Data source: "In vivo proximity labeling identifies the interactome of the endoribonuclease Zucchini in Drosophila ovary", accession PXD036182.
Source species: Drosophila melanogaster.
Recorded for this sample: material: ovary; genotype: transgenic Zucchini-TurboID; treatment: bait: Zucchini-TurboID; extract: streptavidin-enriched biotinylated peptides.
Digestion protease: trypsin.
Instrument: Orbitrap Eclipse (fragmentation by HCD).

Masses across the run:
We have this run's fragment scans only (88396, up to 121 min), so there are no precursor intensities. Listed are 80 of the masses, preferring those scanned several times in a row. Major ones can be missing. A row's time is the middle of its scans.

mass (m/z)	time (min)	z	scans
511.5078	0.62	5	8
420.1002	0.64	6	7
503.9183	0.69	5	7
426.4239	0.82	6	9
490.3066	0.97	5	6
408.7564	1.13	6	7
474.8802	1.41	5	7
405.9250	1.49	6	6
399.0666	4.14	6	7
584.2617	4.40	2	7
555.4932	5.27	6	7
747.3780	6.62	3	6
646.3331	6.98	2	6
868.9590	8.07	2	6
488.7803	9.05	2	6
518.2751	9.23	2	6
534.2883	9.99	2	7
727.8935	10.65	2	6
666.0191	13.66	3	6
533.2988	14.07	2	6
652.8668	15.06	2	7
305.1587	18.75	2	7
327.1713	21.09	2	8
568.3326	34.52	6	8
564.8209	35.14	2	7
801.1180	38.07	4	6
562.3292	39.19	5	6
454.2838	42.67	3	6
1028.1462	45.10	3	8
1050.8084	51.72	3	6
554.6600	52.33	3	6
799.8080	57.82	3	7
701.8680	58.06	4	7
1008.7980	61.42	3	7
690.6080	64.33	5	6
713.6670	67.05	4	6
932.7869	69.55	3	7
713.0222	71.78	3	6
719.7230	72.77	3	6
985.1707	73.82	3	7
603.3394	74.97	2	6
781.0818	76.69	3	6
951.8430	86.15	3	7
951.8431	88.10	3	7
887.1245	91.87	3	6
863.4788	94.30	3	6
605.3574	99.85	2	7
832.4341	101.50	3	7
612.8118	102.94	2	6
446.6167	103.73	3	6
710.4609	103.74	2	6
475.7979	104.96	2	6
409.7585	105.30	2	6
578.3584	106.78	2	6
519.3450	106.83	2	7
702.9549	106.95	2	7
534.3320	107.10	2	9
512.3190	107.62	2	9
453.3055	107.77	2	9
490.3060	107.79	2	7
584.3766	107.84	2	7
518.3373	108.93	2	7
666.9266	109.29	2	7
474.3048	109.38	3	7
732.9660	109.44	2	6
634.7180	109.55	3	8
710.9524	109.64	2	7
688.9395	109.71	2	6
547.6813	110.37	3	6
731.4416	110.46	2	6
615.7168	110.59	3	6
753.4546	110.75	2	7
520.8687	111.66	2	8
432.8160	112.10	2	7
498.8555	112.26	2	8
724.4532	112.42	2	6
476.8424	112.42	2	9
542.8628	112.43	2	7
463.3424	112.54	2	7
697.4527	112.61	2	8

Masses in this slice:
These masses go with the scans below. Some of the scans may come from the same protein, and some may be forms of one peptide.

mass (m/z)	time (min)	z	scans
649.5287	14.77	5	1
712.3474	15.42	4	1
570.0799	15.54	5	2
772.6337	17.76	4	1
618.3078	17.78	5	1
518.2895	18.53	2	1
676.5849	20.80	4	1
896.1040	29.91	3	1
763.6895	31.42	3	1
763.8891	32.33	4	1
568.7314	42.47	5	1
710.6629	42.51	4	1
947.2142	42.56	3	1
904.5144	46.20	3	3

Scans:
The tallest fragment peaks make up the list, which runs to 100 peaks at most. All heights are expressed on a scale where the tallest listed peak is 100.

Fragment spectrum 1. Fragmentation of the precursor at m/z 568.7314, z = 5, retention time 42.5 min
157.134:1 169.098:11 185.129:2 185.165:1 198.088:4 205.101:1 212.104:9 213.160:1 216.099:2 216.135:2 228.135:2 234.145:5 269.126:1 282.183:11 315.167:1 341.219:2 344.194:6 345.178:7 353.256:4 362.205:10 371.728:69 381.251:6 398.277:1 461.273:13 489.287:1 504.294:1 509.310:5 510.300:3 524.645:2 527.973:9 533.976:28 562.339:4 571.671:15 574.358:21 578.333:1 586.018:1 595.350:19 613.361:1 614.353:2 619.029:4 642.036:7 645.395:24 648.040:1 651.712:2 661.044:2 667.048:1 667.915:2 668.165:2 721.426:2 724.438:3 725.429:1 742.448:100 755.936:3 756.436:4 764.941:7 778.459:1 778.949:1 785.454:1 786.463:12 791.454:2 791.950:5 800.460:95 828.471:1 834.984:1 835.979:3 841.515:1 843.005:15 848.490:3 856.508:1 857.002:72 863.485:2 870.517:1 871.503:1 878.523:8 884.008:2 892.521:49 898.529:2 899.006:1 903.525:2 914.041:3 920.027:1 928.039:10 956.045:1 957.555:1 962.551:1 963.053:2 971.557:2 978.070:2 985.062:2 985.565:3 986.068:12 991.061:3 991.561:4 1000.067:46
Annotated peaks:
234.145: y2 +SK
362.205: y3 +Q
461.273: y4 +V
574.358: y5 +L
645.395: y6 +A
742.448: y7 +P
371.728: y7(2+)
841.515: y8 +V
985.565: y10 +SG
871.503: y25(3+)
721.426: b12(2+)
764.941: b13(2+) +S
510.300: b13(3+)
800.460: b14(2+) +A
533.976: b14(3+)
857.002: b15(2+) +I
571.671: b15(3+)
892.521: b16(2+) +A
595.350: b16(3+)
928.039: b17(2+) +A
619.029: b17(3+)
971.557: b18(2+) +S
648.040: b18(3+)
1000.067: b19(2+) +G
667.048: b19(3+)
216.135: y2-H2O
344.194: y3-H2O
345.178: y3-NH3
724.438: y7-H2O
725.429: y7-NH3
755.936: b13-H2O(2+)
791.454: b14-H2O(2+)
791.950: b14-NH3(2+)
848.490: b15-NH3(2+)
884.008: b16-NH3(2+)
962.551: b18-H2O(2+)
991.061: b19-H2O(2+)
991.561: b19-NH3(2+)
157.134: int AL-CO
169.098: int PA
185.129: int AL
185.165: int LV-CO
198.088: int QS-H2O
213.160: int LV
216.099: int QS
228.135: int VQ
282.183: int PAL
315.167: int VQS
341.219: int LVQ
381.251: int VPAL
504.294: int RYAL
509.310: int PALVQ
756.436: b13-H2O(2+) iso1
963.053: b18-H2O(2+) iso1
Hits: {"KVNVNQRRYALVSAIAASGVPALVQSK": "99%"}

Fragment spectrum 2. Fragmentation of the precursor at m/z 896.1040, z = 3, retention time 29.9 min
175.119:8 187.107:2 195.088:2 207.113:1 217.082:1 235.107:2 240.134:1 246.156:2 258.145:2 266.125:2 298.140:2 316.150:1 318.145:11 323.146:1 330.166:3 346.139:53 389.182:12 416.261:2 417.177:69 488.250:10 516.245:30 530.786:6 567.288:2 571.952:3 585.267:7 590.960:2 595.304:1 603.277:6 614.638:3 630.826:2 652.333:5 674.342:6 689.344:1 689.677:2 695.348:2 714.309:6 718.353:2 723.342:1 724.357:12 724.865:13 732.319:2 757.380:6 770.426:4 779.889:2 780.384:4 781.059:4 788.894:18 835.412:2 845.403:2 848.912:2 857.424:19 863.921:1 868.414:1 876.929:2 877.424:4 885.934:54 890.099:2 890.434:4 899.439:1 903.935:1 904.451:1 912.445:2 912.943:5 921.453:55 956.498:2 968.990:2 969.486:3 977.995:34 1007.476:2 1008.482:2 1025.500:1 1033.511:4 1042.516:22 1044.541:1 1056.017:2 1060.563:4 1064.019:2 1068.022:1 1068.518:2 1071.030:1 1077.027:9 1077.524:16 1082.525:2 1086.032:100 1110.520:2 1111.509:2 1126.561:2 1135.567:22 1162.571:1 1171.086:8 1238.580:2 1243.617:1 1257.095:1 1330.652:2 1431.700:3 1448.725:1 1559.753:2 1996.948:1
Annotated peaks:
175.119: y1 +R
246.156: y2 +A
416.261: y4 +AV
1060.563: y10
530.786: y10(2+)
595.304: y11(2+) +E
630.826: y12(2+) +A
674.342: y13(2+) +S
1448.725: y14 +T
724.865: y14(2+)
788.894: y15(2+) +Q
857.424: y16(2+) +H
885.934: y17(2+) +G
921.453: y18(2+) +A
977.995: y19(2+) +L
1042.516: y20(2+) +E
1086.032: y21(2+) +S
1135.567: y22(2+) +V
1171.086: y23(2+) +A
781.059: y23(3+)
835.412: y24(3+) +Y
346.139: b3 +(-17.03)-QAY
417.177: b4 +A
516.245: b5 +V
603.277: b6 +S
732.319: b7 +E
845.403: b8 +L
1110.520: b11 +AGH
1238.580: b12 +Q
770.426: y8-NH3
956.498: y9-NH3
1243.617: y12-NH3
1330.652: y13-NH3
1431.700: y14-NH3
1559.753: y15-NH3
779.889: y15-H2O(2+)
780.384: y15-NH3(2+)
848.912: y16-NH3(2+)
876.929: y17-H2O(2+)
877.424: y17-NH3(2+)
912.445: y18-H2O(2+)
912.943: y18-NH3(2+)
968.990: y19-H2O(2+)
969.486: y19-NH3(2+)
1033.511: y20-H2O(2+)
1077.027: y21-H2O(2+)
1077.524: y21-NH3(2+)
1126.561: y22-H2O(2+)
1162.571: y23-NH3(2+)
585.267: b6-H2O
714.309: b7-H2O
318.145: a3
389.182: a4
488.250: a5
1082.525: a11
890.099: precursor-H2O(3+)
890.434: precursor-NH3(3+)
187.107: int VS
195.088: int GH
207.113: int AY-CO
217.082: int SE
235.107: int AY
240.134: int AVS-H2O
258.145: int AVS
266.125: int HQ
298.140: int VSE-H2O
316.150: int VSE
323.146: int GHQ
330.166: int SEL
Hits: {"(-17.03)-QAYAVSELAGHQTSAESWGTGRAVAR": "99%"}

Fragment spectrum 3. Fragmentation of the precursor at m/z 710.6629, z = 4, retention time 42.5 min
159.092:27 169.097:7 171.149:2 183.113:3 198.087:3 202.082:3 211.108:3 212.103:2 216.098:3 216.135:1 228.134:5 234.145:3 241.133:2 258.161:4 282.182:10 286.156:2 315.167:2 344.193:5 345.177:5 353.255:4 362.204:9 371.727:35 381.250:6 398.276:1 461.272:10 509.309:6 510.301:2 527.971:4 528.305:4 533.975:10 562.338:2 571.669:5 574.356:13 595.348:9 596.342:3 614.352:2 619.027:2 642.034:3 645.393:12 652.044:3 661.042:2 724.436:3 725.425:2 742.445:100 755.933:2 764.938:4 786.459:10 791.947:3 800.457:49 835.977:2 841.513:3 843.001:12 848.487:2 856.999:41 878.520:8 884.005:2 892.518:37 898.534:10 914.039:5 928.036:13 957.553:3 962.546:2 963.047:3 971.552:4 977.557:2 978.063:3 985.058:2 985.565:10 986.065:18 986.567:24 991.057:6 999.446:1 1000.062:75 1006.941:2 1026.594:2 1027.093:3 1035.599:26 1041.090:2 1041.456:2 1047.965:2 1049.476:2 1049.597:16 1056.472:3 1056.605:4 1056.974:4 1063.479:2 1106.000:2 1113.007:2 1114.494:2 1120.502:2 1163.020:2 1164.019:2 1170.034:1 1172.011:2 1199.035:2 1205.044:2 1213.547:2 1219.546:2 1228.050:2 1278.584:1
The same neutral mass as scan 1, at another charge and at about the same time. Shared peaks include scan 1's y3, y4, y5, y6, y7, y7(2+), y8 and y10.
Annotated peaks:
234.145: y2 +SK
362.204: y3 +Q
461.272: y4 +V
574.356: y5 +L
645.393: y6 +A
742.445: y7 +P
371.727: y7(2+)
841.513: y8 +V
898.534: y9 +G
985.565: y10 +S
1056.605: y11 +A
764.938: b13(2+)
800.457: b14(2+) +A
533.975: b14(3+)
856.999: b15(2+) +I
571.669: b15(3+)
892.518: b16(2+) +A
595.348: b16(3+)
928.036: b17(2+) +A
619.027: b17(3+)
971.552: b18(2+) +S
1000.062: b19(2+) +G
1049.597: b20(2+) +V
216.135: y2-H2O
344.193: y3-H2O
345.177: y3-NH3
724.436: y7-H2O
725.425: y7-NH3
755.933: b13-H2O(2+)
791.947: b14-NH3(2+)
848.487: b15-NH3(2+)
884.005: b16-NH3(2+)
962.546: b18-H2O(2+)
963.047: b18-NH3(2+)
991.057: b19-H2O(2+)
1041.090: b20-NH3(2+)
169.097: int PA
198.087: int QS-H2O
216.098: int QS
228.134: int VQ
282.182: int PAL
315.167: int VQS
381.250: int VPAL
509.309: int PALVQ
596.342: int PALVQS
Hits: {"KVNVNQRRYALVSAIAASGVPALVQSK": "99%"}

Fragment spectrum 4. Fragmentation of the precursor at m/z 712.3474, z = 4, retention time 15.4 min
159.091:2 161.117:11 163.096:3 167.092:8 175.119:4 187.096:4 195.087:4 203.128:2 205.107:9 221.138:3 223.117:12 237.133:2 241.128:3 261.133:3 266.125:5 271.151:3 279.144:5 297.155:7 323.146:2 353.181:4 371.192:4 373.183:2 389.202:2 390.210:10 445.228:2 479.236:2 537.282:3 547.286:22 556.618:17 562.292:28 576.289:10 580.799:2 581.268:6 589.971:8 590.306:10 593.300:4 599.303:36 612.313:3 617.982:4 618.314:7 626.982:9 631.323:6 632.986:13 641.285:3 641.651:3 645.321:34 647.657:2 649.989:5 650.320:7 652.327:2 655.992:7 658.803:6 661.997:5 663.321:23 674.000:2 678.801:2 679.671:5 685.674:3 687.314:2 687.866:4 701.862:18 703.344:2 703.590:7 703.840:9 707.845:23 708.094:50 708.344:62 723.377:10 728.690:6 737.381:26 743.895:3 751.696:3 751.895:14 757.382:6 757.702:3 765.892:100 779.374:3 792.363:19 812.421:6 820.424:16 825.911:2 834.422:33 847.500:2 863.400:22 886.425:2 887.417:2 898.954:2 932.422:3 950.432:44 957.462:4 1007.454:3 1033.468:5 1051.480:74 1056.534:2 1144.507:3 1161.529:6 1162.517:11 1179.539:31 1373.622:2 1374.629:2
Annotated peaks:
175.119: y1 +R
390.210: y4 +GTG
576.289: y5 +W
663.321: y6 +S
792.363: y7 +E
863.400: y8 +A
950.432: y9 +S
1051.480: y10 +T
1179.539: y11 +Q
658.803: y12(2+) +H
1373.622: y13 +G
687.314: y13(2+)
779.374: y15(2+) +LA
887.417: y17(2+) +SE
271.151: b2 +RN
537.282: b9(2+)
580.799: b10(2+) +S
645.321: b11(2+) +E
701.862: b12(2+) +L
737.381: b13(2+) +A
765.892: b14(2+) +G
834.422: b15(2+) +H
556.618: b15(3+)
599.303: b16(3+) +Q
632.986: b17(3+) +T
661.997: b18(3+) +S
685.674: b19(3+) +A
728.690: b20(3+) +E
757.702: b21(3+) +S
373.183: y4-NH3
187.096: y4-NH3(2+)
932.422: y9-H2O
1033.468: y10-H2O
1161.529: y11-H2O
1162.517: y11-NH3
581.268: y11-H2O(2+)
678.801: y13-NH3(2+)
652.327: b5-NH3
886.425: b7-NH3
957.462: b8-NH3
479.236: b8-NH3(2+)
1056.534: b9-NH3
757.382: b14-NH3(2+)
825.911: b15-NH3(2+)
707.845: precursor-H2O(4+)
708.094: precursor-NH3(4+)
167.092: int GH-CO
195.087: int GH
266.125: int HQ
323.146: int GHQ
371.192: int ELAG
159.091: Imm-W
708.344: precursor-NH3(4+) iso1
1374.629: y13 iso1
Hits: {"RNNRQAYAVSELAGHQTSAESWGTGR": "99%"}

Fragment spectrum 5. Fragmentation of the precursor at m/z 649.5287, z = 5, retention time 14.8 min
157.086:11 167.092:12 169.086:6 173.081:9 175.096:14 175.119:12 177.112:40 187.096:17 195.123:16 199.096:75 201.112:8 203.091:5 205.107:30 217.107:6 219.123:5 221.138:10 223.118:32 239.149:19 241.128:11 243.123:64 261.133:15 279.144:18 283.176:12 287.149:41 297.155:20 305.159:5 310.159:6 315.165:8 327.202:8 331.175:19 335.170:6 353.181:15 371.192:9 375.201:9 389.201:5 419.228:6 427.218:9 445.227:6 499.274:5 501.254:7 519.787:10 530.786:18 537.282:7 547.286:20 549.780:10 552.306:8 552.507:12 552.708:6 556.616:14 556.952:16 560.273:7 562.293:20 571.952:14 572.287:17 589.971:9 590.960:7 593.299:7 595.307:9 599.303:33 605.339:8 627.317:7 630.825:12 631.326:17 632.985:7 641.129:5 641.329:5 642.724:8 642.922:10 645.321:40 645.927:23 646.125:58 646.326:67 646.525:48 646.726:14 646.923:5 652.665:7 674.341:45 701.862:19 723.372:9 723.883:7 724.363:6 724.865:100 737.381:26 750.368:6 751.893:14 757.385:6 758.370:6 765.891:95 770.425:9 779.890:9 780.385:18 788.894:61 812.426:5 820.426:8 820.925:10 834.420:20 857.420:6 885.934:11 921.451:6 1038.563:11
Compared with scan 4, this peptide measures about 397.25 Da heavier. Shared peaks include scan 4's b12(2+), b13(2+), b14(2+), b15(2+), b15(3+), b16(3+), b17(3+) and y1. Shifted by that mass, divided by the ion's charge: scan 4's y12(2+) to 857.420 (y16(2+) here), y13(2+) to 885.934 (y17(2+) here).
Annotated peaks:
175.119: y1 +R
530.786: y10(2+)
595.307: y11(2+) +E
630.825: y12(2+) +A
674.341: y13(2+) +S
724.865: y14(2+) +T
788.894: y15(2+) +Q
857.420: y16(2+) +H
571.952: y16(3+)
885.934: y17(2+) +G
590.960: y17(3+)
921.451: y18(2+) +A
724.363: y21(3+) +SEL
757.385: y22(3+) +V
537.282: b9(2+)
645.321: b11(2+) +SE
701.862: b12(2+) +L
737.381: b13(2+) +A
765.891: b14(2+) +G
834.420: b15(2+) +H
556.616: b15(3+)
599.303: b16(3+) +Q
632.985: b17(3+) +T
770.425: y8-NH3
779.890: y15-H2O(2+)
780.385: y15-NH3(2+)
572.287: b10-NH3(2+)
645.927: precursor-H2O(5+)
646.125: precursor-NH3(5+)
371.192: int ELAG
556.952: b15(3+) iso1
631.326: y12(2+) iso1
646.326: precursor-NH3(5+) iso1
646.525: precursor-NH3(5+) iso2
646.726: precursor-NH3(5+) iso3
Hits: {"RNNRQAYAVSELAGHQTSAESWGTGRAVAR": "90%"}

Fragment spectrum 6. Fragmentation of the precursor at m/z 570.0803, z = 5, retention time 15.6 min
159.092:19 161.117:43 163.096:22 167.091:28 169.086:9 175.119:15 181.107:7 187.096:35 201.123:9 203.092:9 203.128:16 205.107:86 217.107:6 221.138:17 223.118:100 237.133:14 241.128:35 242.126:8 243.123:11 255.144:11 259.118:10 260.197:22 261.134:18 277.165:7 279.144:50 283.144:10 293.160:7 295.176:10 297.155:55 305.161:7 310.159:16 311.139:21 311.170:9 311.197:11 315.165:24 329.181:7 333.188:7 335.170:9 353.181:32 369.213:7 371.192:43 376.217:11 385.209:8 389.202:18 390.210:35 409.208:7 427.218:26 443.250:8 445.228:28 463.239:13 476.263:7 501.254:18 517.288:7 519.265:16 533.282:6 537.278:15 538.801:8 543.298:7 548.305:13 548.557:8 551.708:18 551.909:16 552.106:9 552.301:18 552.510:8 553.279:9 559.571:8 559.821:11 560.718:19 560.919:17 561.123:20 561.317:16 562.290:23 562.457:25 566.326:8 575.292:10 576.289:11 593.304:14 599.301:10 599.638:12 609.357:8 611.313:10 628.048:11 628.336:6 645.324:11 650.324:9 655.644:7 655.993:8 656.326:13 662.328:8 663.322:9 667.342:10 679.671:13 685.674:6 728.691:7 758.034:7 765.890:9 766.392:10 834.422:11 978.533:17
Same neutral mass as scan 4, in a different charge state and at about the same time. Recurring here: scan 4's b15(2+), b16(3+), b19(3+), b20(3+), y1, y4, y5 and y6.
Annotated peaks:
175.119: y1 +R
333.188: y3 +TG
390.210: y4 +G
576.289: y5 +W
663.322: y6 +S
645.324: b11(2+)
765.890: b14(2+) +LAG
834.422: b15(2+) +H
599.301: b16(3+) +Q
685.674: b19(3+) +TSA
728.691: b20(3+) +E
187.096: y4-NH3(2+)
159.092: Imm-W
599.638: b16(3+) iso1
766.392: b14(2+) iso1
Hits: {"RNNRQAYAVSELAGHQTSAESWGTGR": "90%"}

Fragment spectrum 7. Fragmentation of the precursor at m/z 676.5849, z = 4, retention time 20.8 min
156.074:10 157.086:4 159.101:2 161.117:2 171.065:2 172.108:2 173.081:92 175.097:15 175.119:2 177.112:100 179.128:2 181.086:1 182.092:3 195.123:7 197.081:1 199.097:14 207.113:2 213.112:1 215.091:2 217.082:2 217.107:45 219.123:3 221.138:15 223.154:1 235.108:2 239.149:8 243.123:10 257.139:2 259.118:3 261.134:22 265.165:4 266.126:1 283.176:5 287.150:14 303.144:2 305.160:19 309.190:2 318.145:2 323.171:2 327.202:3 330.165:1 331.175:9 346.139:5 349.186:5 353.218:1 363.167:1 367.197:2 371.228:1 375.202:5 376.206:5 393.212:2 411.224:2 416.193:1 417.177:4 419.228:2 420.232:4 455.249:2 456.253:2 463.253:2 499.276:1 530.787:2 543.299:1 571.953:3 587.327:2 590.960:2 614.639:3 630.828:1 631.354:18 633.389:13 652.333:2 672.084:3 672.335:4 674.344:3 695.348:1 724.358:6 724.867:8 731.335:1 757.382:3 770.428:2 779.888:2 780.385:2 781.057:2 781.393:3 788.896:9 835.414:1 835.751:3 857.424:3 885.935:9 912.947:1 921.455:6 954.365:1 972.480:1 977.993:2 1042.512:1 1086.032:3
Compared with scan 2, the neutral mass is about 17.02 Da heavier. Recurring here: that scan's y16(2+), y17(2+), y18(2+), y19(2+), y20(2+), y21(2+), y23(3+) and y24(3+). Moved by the same mass: that scan's b3 to 363.167.
Annotated peaks:
175.119: y1 +R
530.787: y10(2+)
630.828: y12(2+) +AE
674.344: y13(2+) +S
724.867: y14(2+) +T
788.896: y15(2+) +Q
857.424: y16(2+) +H
571.953: y16(3+)
885.935: y17(2+) +G
590.960: y17(3+)
921.455: y18(2+) +A
614.639: y18(3+)
977.993: y19(2+) +L
652.333: y19(3+)
1042.512: y20(2+) +E
695.348: y20(3+)
1086.032: y21(2+) +S
724.358: y21(3+)
757.382: y22(3+) +V
781.057: y23(3+) +A
835.414: y24(3+) +Y
363.167: b3 +QAY
770.428: y8-NH3
779.888: y15-H2O(2+)
780.385: y15-NH3(2+)
912.947: y18-NH3(2+)
182.092: b2-H2O
346.139: b3-NH3
416.193: b4-H2O
417.177: b4-NH3
731.335: b7-H2O
972.480: b10-H2O
172.108: a2
672.084: precursor-H2O(4+)
672.335: precursor-NH3(4+)
781.393: y23(3+) iso1
835.751: y24(3+) iso1
Hits: {"QAYAVSELAGHQTSAESWGTGRAVAR": "99%"}

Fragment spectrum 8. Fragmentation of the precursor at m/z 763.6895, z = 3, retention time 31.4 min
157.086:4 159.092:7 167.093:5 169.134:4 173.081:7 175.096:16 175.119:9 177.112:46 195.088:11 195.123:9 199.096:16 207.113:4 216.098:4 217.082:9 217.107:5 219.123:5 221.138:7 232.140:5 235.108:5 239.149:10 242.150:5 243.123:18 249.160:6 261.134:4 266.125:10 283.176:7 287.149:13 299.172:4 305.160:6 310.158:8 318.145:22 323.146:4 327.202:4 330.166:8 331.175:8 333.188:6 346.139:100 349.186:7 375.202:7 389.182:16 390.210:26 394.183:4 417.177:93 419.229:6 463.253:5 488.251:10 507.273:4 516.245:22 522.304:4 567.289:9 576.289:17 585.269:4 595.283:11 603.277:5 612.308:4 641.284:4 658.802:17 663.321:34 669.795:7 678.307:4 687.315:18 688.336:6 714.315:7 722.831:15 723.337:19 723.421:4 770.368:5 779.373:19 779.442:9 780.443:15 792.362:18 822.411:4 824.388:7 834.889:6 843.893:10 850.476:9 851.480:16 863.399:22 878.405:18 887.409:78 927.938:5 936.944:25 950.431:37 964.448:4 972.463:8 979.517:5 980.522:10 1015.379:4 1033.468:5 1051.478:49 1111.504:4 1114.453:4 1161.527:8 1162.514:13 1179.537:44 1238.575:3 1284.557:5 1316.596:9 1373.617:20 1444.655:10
Against scan 2, the neutral mass is about 397.24 Da lighter. Shared peaks include that scan's b3, b4, b5, b6, b12 and y1. Shifted by that mass, divided by the ion's charge: that scan's y10 to 663.321 (y6 here), y14 to 1051.478 (y10 here), y16(2+) to 658.802 (y12(2+) here), y17(2+) to 687.315 (y13(2+) here), y18(2+) to 722.831 (y14(2+) here).
Annotated peaks:
175.119: y1 +R
232.140: y2 +G
333.188: y3 +T
390.210: y4 +G
576.289: y5 +W
663.321: y6 +S
792.362: y7 +E
863.399: y8 +A
950.431: y9 +S
1051.478: y10 +T
1179.537: y11 +Q
1316.596: y12 +H
658.802: y12(2+)
1373.617: y13 +G
687.315: y13(2+)
1444.655: y14 +A
722.831: y14(2+)
779.373: y15(2+) +L
843.893: y16(2+) +E
887.409: y17(2+) +S
936.944: y18(2+) +V
972.463: y19(2+) +A
346.139: b3 +(-17.03)-QAY
417.177: b4 +A
516.245: b5 +V
603.277: b6 +S
1238.575: b12
1033.468: y10-H2O
1161.527: y11-H2O
1162.514: y11-NH3
678.307: y13-H2O(2+)
770.368: y15-H2O(2+)
834.889: y16-H2O(2+)
878.405: y17-H2O(2+)
927.938: y18-H2O(2+)
585.269: b6-H2O
714.315: b7-H2O
318.145: a3
389.182: a4
488.251: a5
167.093: int GH-CO
195.088: int GH
207.113: int AY-CO
216.098: int GTG
217.082: int SE
235.108: int AY
242.150: int LAG
266.125: int HQ
323.146: int GHQ
330.166: int SEL
394.183: int AGHQ
159.092: Imm-W
723.337: y14(2+) iso1
Hits: {"(-17.03)-QAYAVSELAGHQTSAESWGTGR": "99%"}

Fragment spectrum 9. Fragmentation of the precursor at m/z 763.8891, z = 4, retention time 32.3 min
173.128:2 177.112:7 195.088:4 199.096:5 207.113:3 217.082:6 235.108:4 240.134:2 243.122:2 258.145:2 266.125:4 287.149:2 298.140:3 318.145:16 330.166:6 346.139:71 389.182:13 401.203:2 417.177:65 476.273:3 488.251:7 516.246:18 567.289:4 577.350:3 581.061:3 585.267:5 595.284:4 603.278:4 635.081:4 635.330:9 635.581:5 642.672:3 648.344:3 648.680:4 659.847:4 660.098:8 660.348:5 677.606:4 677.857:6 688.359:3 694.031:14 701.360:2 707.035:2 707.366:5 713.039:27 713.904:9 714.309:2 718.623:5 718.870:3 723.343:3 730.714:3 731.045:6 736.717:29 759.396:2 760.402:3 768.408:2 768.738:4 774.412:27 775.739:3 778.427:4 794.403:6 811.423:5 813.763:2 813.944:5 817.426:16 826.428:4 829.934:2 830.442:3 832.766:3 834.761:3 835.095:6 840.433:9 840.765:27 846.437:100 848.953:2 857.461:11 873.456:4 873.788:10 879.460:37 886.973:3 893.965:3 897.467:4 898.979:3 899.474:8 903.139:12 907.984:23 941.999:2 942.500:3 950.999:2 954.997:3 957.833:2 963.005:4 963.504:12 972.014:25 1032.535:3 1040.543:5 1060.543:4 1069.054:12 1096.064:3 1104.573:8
Relative to scan 2, the neutral mass is about 366.24 Da heavier. Shared peaks include scan 2's b3, b4, b5 and b6. Moved by the same mass, divided by the ion's charge: scan 2's y10(2+) to 713.904 (y13(2+) here), y11(2+) to 778.427 (y14(2+) here), y12(2+) to 813.944 (y15(2+) here), y13(2+) to 857.461 (y16(2+) here), y14(2+) to 907.984 (y17(2+) here).
Annotated peaks:
577.350: y11(2+)
713.904: y13(2+) +SW
476.273: y13(3+)
778.427: y14(2+) +E
813.944: y15(2+) +A
857.461: y16(2+) +S
907.984: y17(2+) +T
972.014: y18(2+) +Q
648.344: y18(3+)
1040.543: y19(2+) +H
694.031: y19(3+)
1069.054: y20(2+) +G
713.039: y20(3+)
1104.573: y21(2+) +A
736.717: y21(3+)
774.412: y22(3+) +L
817.426: y23(3+) +E
846.437: y24(3+) +S
879.460: y25(3+) +V
903.139: y26(3+) +A
677.606: y26(4+)
346.139: b3 +(-17.03)-QAY
417.177: b4 +A
516.246: b5 +V
603.278: b6 +S
848.953: y16-NH3(2+)
898.979: y17-H2O(2+)
899.474: y17-NH3(2+)
963.005: y18-H2O(2+)
963.504: y18-NH3(2+)
1060.543: y20-NH3(2+)
1096.064: y21-NH3(2+)
585.267: b6-H2O
714.309: b7-H2O
318.145: a3
389.182: a4
488.251: a5
195.088: int GH
207.113: int AY-CO
217.082: int SE
235.108: int AY
240.134: int AVS-H2O
258.145: int AVS
266.125: int HQ
330.166: int SEL
401.203: int SELA
648.680: y18(3+) iso1
677.857: y26(4+) iso1
Hits: {"(-17.03)-QAYAVSELAGHQTSAESWGTGRAVARIPR": "99%"}

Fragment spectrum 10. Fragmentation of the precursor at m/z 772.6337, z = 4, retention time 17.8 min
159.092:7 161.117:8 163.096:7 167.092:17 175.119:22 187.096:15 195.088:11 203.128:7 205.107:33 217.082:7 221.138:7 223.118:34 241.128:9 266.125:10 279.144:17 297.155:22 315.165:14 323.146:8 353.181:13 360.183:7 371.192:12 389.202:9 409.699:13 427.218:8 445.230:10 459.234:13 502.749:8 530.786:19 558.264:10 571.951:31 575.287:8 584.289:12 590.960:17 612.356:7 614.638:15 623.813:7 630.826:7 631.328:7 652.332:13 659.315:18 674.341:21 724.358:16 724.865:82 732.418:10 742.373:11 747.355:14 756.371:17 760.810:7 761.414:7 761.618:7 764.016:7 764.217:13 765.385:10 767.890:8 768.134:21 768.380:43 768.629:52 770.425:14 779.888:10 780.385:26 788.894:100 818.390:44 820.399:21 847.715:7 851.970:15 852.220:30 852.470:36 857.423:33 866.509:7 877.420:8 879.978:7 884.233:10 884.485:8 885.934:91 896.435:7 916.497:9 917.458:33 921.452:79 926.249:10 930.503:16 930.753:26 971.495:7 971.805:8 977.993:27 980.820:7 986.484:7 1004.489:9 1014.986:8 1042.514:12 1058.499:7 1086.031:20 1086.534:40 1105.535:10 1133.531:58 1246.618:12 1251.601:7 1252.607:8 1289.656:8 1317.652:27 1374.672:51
Against scan 5, the neutral mass is about 156.10 Da lighter. The peaks in common include that scan's y14(2+), y15(2+), y16(2+), y16(3+), y17(2+), y17(3+), y18(2+) and y21(3+). Shifted by that mass, divided by the ion's charge: scan 5's b9(2+) to 459.234 (b8(2+) here), b12(2+) to 623.813 (b11(2+) here), b15(2+) to 756.371 (b14(2+) here).
Annotated peaks:
175.119: y1 +R
530.786: y10(2+)
630.826: y12(2+) +AE
674.341: y13(2+) +S
724.865: y14(2+) +T
788.894: y15(2+) +Q
857.423: y16(2+) +H
571.951: y16(3+)
885.934: y17(2+) +G
590.960: y17(3+)
921.452: y18(2+) +A
614.638: y18(3+)
977.993: y19(2+) +L
652.332: y19(3+)
1042.514: y20(2+) +E
1086.031: y21(2+) +S
724.358: y21(3+)
1252.607: y24(2+) +YAV
584.289: b5
747.355: b6 +Y
818.390: b7 +A
409.699: b7(2+)
917.458: b8 +V
459.234: b8(2+)
1004.489: b9 +S
502.749: b9(2+)
1133.531: b10 +E
1246.618: b11 +L
623.813: b11(2+)
1317.652: b12 +A
1374.672: b13 +G
756.371: b14(2+) +H
820.399: b15(2+) +Q
971.805: b28(3+)
612.356: y6-NH3
770.425: y8-NH3
779.888: y15-H2O(2+)
780.385: y15-NH3(2+)
877.420: y17-NH3(2+)
986.484: b9-H2O
558.264: b10-H2O(2+)
1105.535: a10
1289.656: a12
768.134: precursor-H2O(4+)
768.380: precursor-NH3(4+)
167.092: int GH-CO
195.088: int GH
217.082: int SE
266.125: int HQ
323.146: int GHQ
371.192: int ELAG
159.092: Imm-W
631.328: y12(2+) iso1
768.629: precursor-NH3(4+) iso1
1086.534: y21(2+) iso1
Hits: {"NNRQAYAVSELAGHQTSAESWGTGRAVAR": "99%"}

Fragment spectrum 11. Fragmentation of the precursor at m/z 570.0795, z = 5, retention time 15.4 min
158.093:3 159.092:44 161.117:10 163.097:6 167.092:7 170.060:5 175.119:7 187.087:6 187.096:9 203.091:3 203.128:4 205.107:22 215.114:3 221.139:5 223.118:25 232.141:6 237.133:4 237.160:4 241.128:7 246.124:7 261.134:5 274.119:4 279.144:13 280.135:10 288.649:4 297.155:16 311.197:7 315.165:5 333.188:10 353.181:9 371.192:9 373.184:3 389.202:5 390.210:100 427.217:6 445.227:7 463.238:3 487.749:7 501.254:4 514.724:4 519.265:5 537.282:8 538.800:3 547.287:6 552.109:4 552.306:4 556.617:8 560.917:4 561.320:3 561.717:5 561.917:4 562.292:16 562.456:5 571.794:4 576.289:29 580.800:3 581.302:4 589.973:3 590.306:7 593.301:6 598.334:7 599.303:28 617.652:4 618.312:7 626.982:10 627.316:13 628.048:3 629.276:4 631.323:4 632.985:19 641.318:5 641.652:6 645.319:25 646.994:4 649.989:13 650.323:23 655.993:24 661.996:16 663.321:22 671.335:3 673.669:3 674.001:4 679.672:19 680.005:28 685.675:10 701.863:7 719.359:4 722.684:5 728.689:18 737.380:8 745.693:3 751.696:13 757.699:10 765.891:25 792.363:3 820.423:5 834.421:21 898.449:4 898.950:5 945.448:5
Same neutral mass as scan 4, in a different charge state and at about the same time. The peaks in common include that scan's b19(3+), b20(3+), b21(3+), y1, y4, y5, y6 and y7.
Annotated peaks:
175.119: y1 +R
232.141: y2 +G
333.188: y3 +T
390.210: y4 +G
576.289: y5 +W
288.649: y5(2+)
663.321: y6 +S
792.363: y7 +E
487.749: b8(2+)
537.282: b9(2+) +V
580.800: b10(2+) +S
645.319: b11(2+) +E
701.863: b12(2+) +L
737.380: b13(2+) +A
765.891: b14(2+) +G
834.421: b15(2+) +H
556.617: b15(3+)
898.449: b16(2+) +Q
599.303: b16(3+)
632.985: b17(3+) +T
661.996: b18(3+) +S
685.675: b19(3+) +A
728.689: b20(3+) +E
757.699: b21(3+) +S
158.093: y1-NH3
215.114: y2-NH3
373.184: y4-NH3
187.096: y4-NH3(2+)
280.135: y5-NH3(2+)
571.794: b10-H2O(2+)
246.124: int SW-CO
274.119: int SW
371.192: int ELAG
519.265: int RQAY
159.092: Imm-W
581.302: b10(2+) iso1
898.950: b16(2+) iso1
Hits: {"RNNRQAYAVSELAGHQTSAESWGTGR": "99%"}

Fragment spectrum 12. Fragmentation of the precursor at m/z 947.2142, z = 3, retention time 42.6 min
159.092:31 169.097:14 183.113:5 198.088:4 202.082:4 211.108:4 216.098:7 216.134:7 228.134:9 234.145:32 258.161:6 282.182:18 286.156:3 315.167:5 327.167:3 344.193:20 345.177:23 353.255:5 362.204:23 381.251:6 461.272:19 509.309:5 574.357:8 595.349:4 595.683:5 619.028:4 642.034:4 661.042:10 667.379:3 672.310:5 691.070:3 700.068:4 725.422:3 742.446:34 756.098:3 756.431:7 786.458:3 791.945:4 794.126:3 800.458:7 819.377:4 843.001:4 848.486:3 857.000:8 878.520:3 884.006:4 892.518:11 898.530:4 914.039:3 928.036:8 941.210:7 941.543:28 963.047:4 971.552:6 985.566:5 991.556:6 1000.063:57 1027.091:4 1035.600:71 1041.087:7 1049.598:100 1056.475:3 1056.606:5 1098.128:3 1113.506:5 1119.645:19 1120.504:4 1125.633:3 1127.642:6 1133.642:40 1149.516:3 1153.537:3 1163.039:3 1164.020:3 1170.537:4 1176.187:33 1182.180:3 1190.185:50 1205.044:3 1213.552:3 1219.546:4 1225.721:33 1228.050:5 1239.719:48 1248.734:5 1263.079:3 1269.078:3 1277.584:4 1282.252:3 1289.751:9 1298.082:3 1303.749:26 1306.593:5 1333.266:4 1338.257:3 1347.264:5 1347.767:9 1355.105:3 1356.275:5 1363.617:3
The same neutral mass as scan 1, at another charge and at about the same time. Shared peaks include scan 1's b18(2+), b19(2+), y2, y3, y4, y5, y7 and y10.
Annotated peaks:
234.145: y2 +SK
362.204: y3 +Q
461.272: y4 +V
574.357: y5 +L
742.446: y7 +PA
898.530: y9 +GV
985.566: y10 +S
1056.606: y11 +A
1127.642: y12 +A
1356.275: y26(2+)
800.458: b14(2+)
857.000: b15(2+) +I
892.518: b16(2+) +A
928.036: b17(2+) +A
971.552: b18(2+) +S
1000.063: b19(2+) +G
1049.598: b20(2+) +V
1098.128: b21(2+) +P
1133.642: b22(2+) +A
1190.185: b23(2+) +L
1239.719: b24(2+) +V
1303.749: b25(2+) +Q
1347.264: b26(2+) +S
216.134: y2-H2O
344.193: y3-H2O
345.177: y3-NH3
725.422: y7-NH3
1347.767: y26-NH3(2+)
756.431: b13-NH3(2+)
791.945: b14-NH3(2+)
848.486: b15-NH3(2+)
884.006: b16-NH3(2+)
963.047: b18-NH3(2+)
991.556: b19-NH3(2+)
1041.087: b20-NH3(2+)
1338.257: b26-H2O(2+)
941.210: precursor-H2O(3+)
941.543: precursor-NH3(3+)
169.097: int PA
198.088: int QS-H2O
216.098: int QS
228.134: int VQ
282.182: int PAL
315.167: int VQS
381.251: int VPAL
509.309: int PALVQ
Hits: {"KVNVNQRRYALVSAIAASGVPALVQSK": "99%"}

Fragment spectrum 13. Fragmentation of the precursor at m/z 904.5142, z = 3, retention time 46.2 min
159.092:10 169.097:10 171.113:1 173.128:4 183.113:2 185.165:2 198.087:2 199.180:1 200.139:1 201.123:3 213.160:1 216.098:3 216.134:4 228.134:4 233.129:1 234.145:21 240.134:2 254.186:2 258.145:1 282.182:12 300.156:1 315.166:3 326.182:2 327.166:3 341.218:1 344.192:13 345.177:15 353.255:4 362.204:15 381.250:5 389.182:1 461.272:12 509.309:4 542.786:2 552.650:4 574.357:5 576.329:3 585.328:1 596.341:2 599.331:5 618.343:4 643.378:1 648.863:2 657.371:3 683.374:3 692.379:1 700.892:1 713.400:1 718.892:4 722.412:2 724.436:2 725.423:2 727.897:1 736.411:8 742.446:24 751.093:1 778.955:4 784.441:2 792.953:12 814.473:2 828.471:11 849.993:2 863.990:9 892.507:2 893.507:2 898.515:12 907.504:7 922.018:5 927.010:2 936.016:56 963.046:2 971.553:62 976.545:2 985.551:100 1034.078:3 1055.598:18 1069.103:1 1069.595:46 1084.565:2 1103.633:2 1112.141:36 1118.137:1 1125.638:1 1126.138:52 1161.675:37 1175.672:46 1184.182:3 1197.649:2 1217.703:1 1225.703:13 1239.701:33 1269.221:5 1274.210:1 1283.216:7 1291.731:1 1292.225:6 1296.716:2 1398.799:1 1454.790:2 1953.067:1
Relative to scan 1, this peptide measures about 128.10 Da lighter. The peaks in common include scan 1's y2, y3, y4, y5 and y7. Moved by the same mass, divided by the ion's charge: scan 1's b12(2+) to 657.371 (b11(2+) here), b13(2+) to 700.892 (b12(2+) here), b14(2+) to 736.411 (b13(2+) here), b15(2+) to 792.953 (b14(2+) here), b16(2+) to 828.471 (b15(2+) here).
Annotated peaks:
234.145: y2 +SK
362.204: y3 +Q
461.272: y4 +V
574.357: y5 +L
742.446: y7 +PA
1398.799: y15
657.371: b11(2+)
700.892: b12(2+) +S
736.411: b13(2+) +A
792.953: b14(2+) +I
828.471: b15(2+) +A
863.990: b16(2+) +A
907.504: b17(2+) +S
936.016: b18(2+) +G
1034.078: b20(2+) +VP
1069.595: b21(2+) +A
1126.138: b22(2+) +L
1175.672: b23(2+) +V
1239.701: b24(2+) +Q
1283.216: b25(2+) +S
216.134: y2-H2O
344.192: y3-H2O
345.177: y3-NH3
724.436: y7-H2O
725.423: y7-NH3
1084.565: b9-NH3
542.786: b9-NH3(2+)
1197.649: b10-NH3
599.331: b10-NH3(2+)
1296.716: b11-NH3
648.863: b11-NH3(2+)
692.379: b12-NH3(2+)
1454.790: b13-NH3
727.897: b13-NH3(2+)
784.441: b14-NH3(2+)
927.010: b18-H2O(2+)
1953.067: b19-NH3
976.545: b19-H2O(2+)
1274.210: b25-H2O(2+)
898.515: precursor-H2O(3+)
169.097: int PA
185.165: int LV-CO
198.087: int QS-H2O
200.139: int VQ-CO
213.160: int LV
216.098: int QS
228.134: int VQ
240.134: int VSA-H2O
258.145: int VSA
282.182: int PAL
315.166: int VQS
341.218: int LVQ
381.250: int VPAL
509.309: int PALVQ
596.341: int PALVQS
Hits: {"VNVNQRRYALVSAIAASGVPALVQSK": "99%"}

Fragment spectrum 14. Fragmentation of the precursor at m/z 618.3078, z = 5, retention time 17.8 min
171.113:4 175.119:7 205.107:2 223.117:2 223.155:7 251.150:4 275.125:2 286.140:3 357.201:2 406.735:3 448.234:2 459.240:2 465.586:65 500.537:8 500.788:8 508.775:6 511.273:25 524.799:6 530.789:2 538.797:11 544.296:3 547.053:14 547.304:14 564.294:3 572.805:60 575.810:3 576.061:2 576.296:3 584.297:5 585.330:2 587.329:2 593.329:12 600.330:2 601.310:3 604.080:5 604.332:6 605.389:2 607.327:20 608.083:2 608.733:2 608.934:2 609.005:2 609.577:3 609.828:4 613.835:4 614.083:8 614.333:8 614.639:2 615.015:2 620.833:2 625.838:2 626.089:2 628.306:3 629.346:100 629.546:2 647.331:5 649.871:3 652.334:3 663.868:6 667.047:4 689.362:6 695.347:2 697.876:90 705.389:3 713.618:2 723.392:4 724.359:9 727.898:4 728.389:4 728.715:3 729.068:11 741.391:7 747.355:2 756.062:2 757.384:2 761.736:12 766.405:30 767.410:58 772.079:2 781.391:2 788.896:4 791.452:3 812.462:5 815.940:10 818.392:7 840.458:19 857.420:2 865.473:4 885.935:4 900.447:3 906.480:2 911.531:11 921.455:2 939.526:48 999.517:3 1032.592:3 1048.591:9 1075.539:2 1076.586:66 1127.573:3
The same neutral mass as scan 10, at another charge and at about the same time. Recurring here: scan 10's y10(2+), y15(2+), y16(2+), y17(2+), y18(2+), y18(3+), y19(3+) and y21(3+).
Annotated peaks:
175.119: y1 +R
530.789: y10(2+)
788.896: y15(2+)
857.420: y16(2+) +H
885.935: y17(2+) +G
921.455: y18(2+) +A
614.639: y18(3+)
652.334: y19(3+) +L
695.347: y20(3+) +E
724.359: y21(3+) +S
757.384: y22(3+) +V
747.355: b6
818.392: b7 +A
357.201: a3
Hits: {"NNRQAYAVSELAGHQTSAESWGTGRAVAR": "90%"}
Probably co-isolated: GLDADRLVVHHIQVNRAQC(+57.02)LR (4+), giving b2 171.113, b3 286.140, y3 448.234, y4 576.296, b6 628.306, y5 647.331, b7 741.391, b8 840.458, b9 939.526, b10 1076.586

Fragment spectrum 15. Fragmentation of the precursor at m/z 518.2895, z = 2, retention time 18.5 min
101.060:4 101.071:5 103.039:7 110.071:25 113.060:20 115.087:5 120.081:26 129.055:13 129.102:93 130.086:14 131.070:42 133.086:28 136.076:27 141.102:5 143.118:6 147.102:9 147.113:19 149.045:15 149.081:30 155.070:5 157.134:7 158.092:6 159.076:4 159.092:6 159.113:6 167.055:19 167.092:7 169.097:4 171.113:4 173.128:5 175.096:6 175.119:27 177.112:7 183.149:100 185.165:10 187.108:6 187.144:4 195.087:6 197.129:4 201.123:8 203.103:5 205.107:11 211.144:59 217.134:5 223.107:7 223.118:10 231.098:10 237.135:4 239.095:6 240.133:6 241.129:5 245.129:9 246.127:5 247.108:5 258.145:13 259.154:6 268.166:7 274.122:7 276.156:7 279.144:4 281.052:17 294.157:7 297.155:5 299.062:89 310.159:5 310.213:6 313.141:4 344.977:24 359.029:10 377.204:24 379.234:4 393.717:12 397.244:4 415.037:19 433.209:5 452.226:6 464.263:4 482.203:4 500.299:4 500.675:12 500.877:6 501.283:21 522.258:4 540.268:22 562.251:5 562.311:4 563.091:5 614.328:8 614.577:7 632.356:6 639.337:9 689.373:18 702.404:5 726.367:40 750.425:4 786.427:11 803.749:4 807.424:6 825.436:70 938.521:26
Annotated peaks:
147.113: y1 +K
276.156: y2 +E
377.204: y3 +T
540.268: y4 +Y
639.337: y5 +V
726.367: y6 +S
825.436: y7 +V
938.521: y8 +L
211.144: b2 +PL
310.213: b3 +V
397.244: b4 +S
129.102: y1-H2O
130.086: y1-NH3
258.145: y2-H2O
522.258: y4-H2O
807.424: y7-H2O
379.234: b4-H2O
183.149: a2
136.076: Imm-Y
Hits: {"PLVSVYTEK": "99%"}

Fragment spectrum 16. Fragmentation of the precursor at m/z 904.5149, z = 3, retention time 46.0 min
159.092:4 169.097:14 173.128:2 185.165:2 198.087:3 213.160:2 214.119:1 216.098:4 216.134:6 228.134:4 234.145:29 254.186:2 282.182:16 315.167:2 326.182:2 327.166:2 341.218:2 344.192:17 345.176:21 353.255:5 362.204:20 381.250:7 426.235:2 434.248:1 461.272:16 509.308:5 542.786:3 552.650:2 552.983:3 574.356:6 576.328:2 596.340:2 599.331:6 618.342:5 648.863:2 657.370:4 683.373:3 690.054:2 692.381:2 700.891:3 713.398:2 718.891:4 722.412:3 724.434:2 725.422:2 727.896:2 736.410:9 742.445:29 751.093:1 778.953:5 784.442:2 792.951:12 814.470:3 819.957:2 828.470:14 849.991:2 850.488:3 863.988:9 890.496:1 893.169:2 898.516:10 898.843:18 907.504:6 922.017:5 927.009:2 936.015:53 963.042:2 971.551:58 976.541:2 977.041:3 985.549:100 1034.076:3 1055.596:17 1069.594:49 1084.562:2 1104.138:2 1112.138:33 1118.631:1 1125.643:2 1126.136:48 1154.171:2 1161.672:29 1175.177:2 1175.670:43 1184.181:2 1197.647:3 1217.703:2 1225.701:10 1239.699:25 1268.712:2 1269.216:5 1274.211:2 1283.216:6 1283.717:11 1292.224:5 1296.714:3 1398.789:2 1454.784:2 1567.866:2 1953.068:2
Same precursor as scan 13 and at about the same time. Recurring here: that scan's b24(2+), b25(2+), y2, y3, y4, y5, y7 and y15.
Annotated peaks:
234.145: y2 +SK
362.204: y3 +Q
461.272: y4 +V
574.356: y5 +L
742.445: y7 +PA
1398.789: y15
214.119: b2 +VN
434.248: b7(2+)
657.370: b11(2+)
700.891: b12(2+) +S
736.410: b13(2+) +A
792.951: b14(2+) +I
828.470: b15(2+) +A
863.988: b16(2+) +A
907.504: b17(2+) +S
936.015: b18(2+) +G
1034.076: b20(2+) +VP
1069.594: b21(2+) +A
1126.136: b22(2+) +L
1175.670: b23(2+) +V
1239.699: b24(2+) +Q
1283.216: b25(2+) +S
216.134: y2-H2O
344.192: y3-H2O
345.176: y3-NH3
724.434: y7-H2O
725.422: y7-NH3
1084.562: b9-NH3
542.786: b9-NH3(2+)
1197.647: b10-NH3
599.331: b10-NH3(2+)
1296.714: b11-NH3
648.863: b11-NH3(2+)
692.381: b12-NH3(2+)
1454.784: b13-NH3
727.896: b13-NH3(2+)
1567.866: b14-NH3
784.442: b14-NH3(2+)
819.957: b15-NH3(2+)
927.009: b18-H2O(2+)
1953.068: b19-NH3
976.541: b19-H2O(2+)
977.041: b19-NH3(2+)
1274.211: b25-H2O(2+)
898.516: precursor-H2O(3+)
898.843: precursor-NH3(3+)
169.097: int PA
185.165: int LV-CO
198.087: int QS-H2O
213.160: int LV
216.098: int QS
228.134: int VQ
282.182: int PAL
315.167: int VQS
341.218: int LVQ
381.250: int VPAL
509.308: int PALVQ
596.340: int PALVQS
1283.717: b25(2+) iso1
Hits: {"VNVNQRRYALVSAIAASGVPALVQSK": "99%"}

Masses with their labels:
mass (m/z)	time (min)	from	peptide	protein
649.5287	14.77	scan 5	RNNRQAYAVSELAGHQTSAESWGTGRAVAR	RpL4
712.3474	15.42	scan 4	RNNRQAYAVSELAGHQTSAESWGTGR	RpL4
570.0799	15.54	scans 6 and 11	RNNRQAYAVSELAGHQTSAESWGTGR	RpL4
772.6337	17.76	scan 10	NNRQAYAVSELAGHQTSAESWGTGRAVAR	RpL4
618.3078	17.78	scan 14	NNRQAYAVSELAGHQTSAESWGTGRAVAR	RpL4
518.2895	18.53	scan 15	PLVSVYTEK	RpL4
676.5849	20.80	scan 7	QAYAVSELAGHQTSAESWGTGRAVAR	RpL4
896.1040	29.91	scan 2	(-17.03)-QAYAVSELAGHQTSAESWGTGRAVAR	RpL4
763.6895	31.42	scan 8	(-17.03)-QAYAVSELAGHQTSAESWGTGR	RpL4
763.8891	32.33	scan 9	(-17.03)-QAYAVSELAGHQTSAESWGTGRAVARIPR	RpL4
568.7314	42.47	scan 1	KVNVNQRRYALVSAIAASGVPALVQSK	RpL4
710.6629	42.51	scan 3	KVNVNQRRYALVSAIAASGVPALVQSK	RpL4
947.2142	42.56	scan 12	KVNVNQRRYALVSAIAASGVPALVQSK	RpL4
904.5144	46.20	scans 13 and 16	VNVNQRRYALVSAIAASGVPALVQSK	RpL4

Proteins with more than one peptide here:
- Scans 1, 2, 3, 4, 5, 6, 7, 8, 9, 10, 11, 12, 13, 14, 15 and 16: 9 peptides of Large ribosomal subunit protein uL4 (RpL4, P09180). These scans cover residues 8-16, 49-81 and 117-143 of its 401 residues.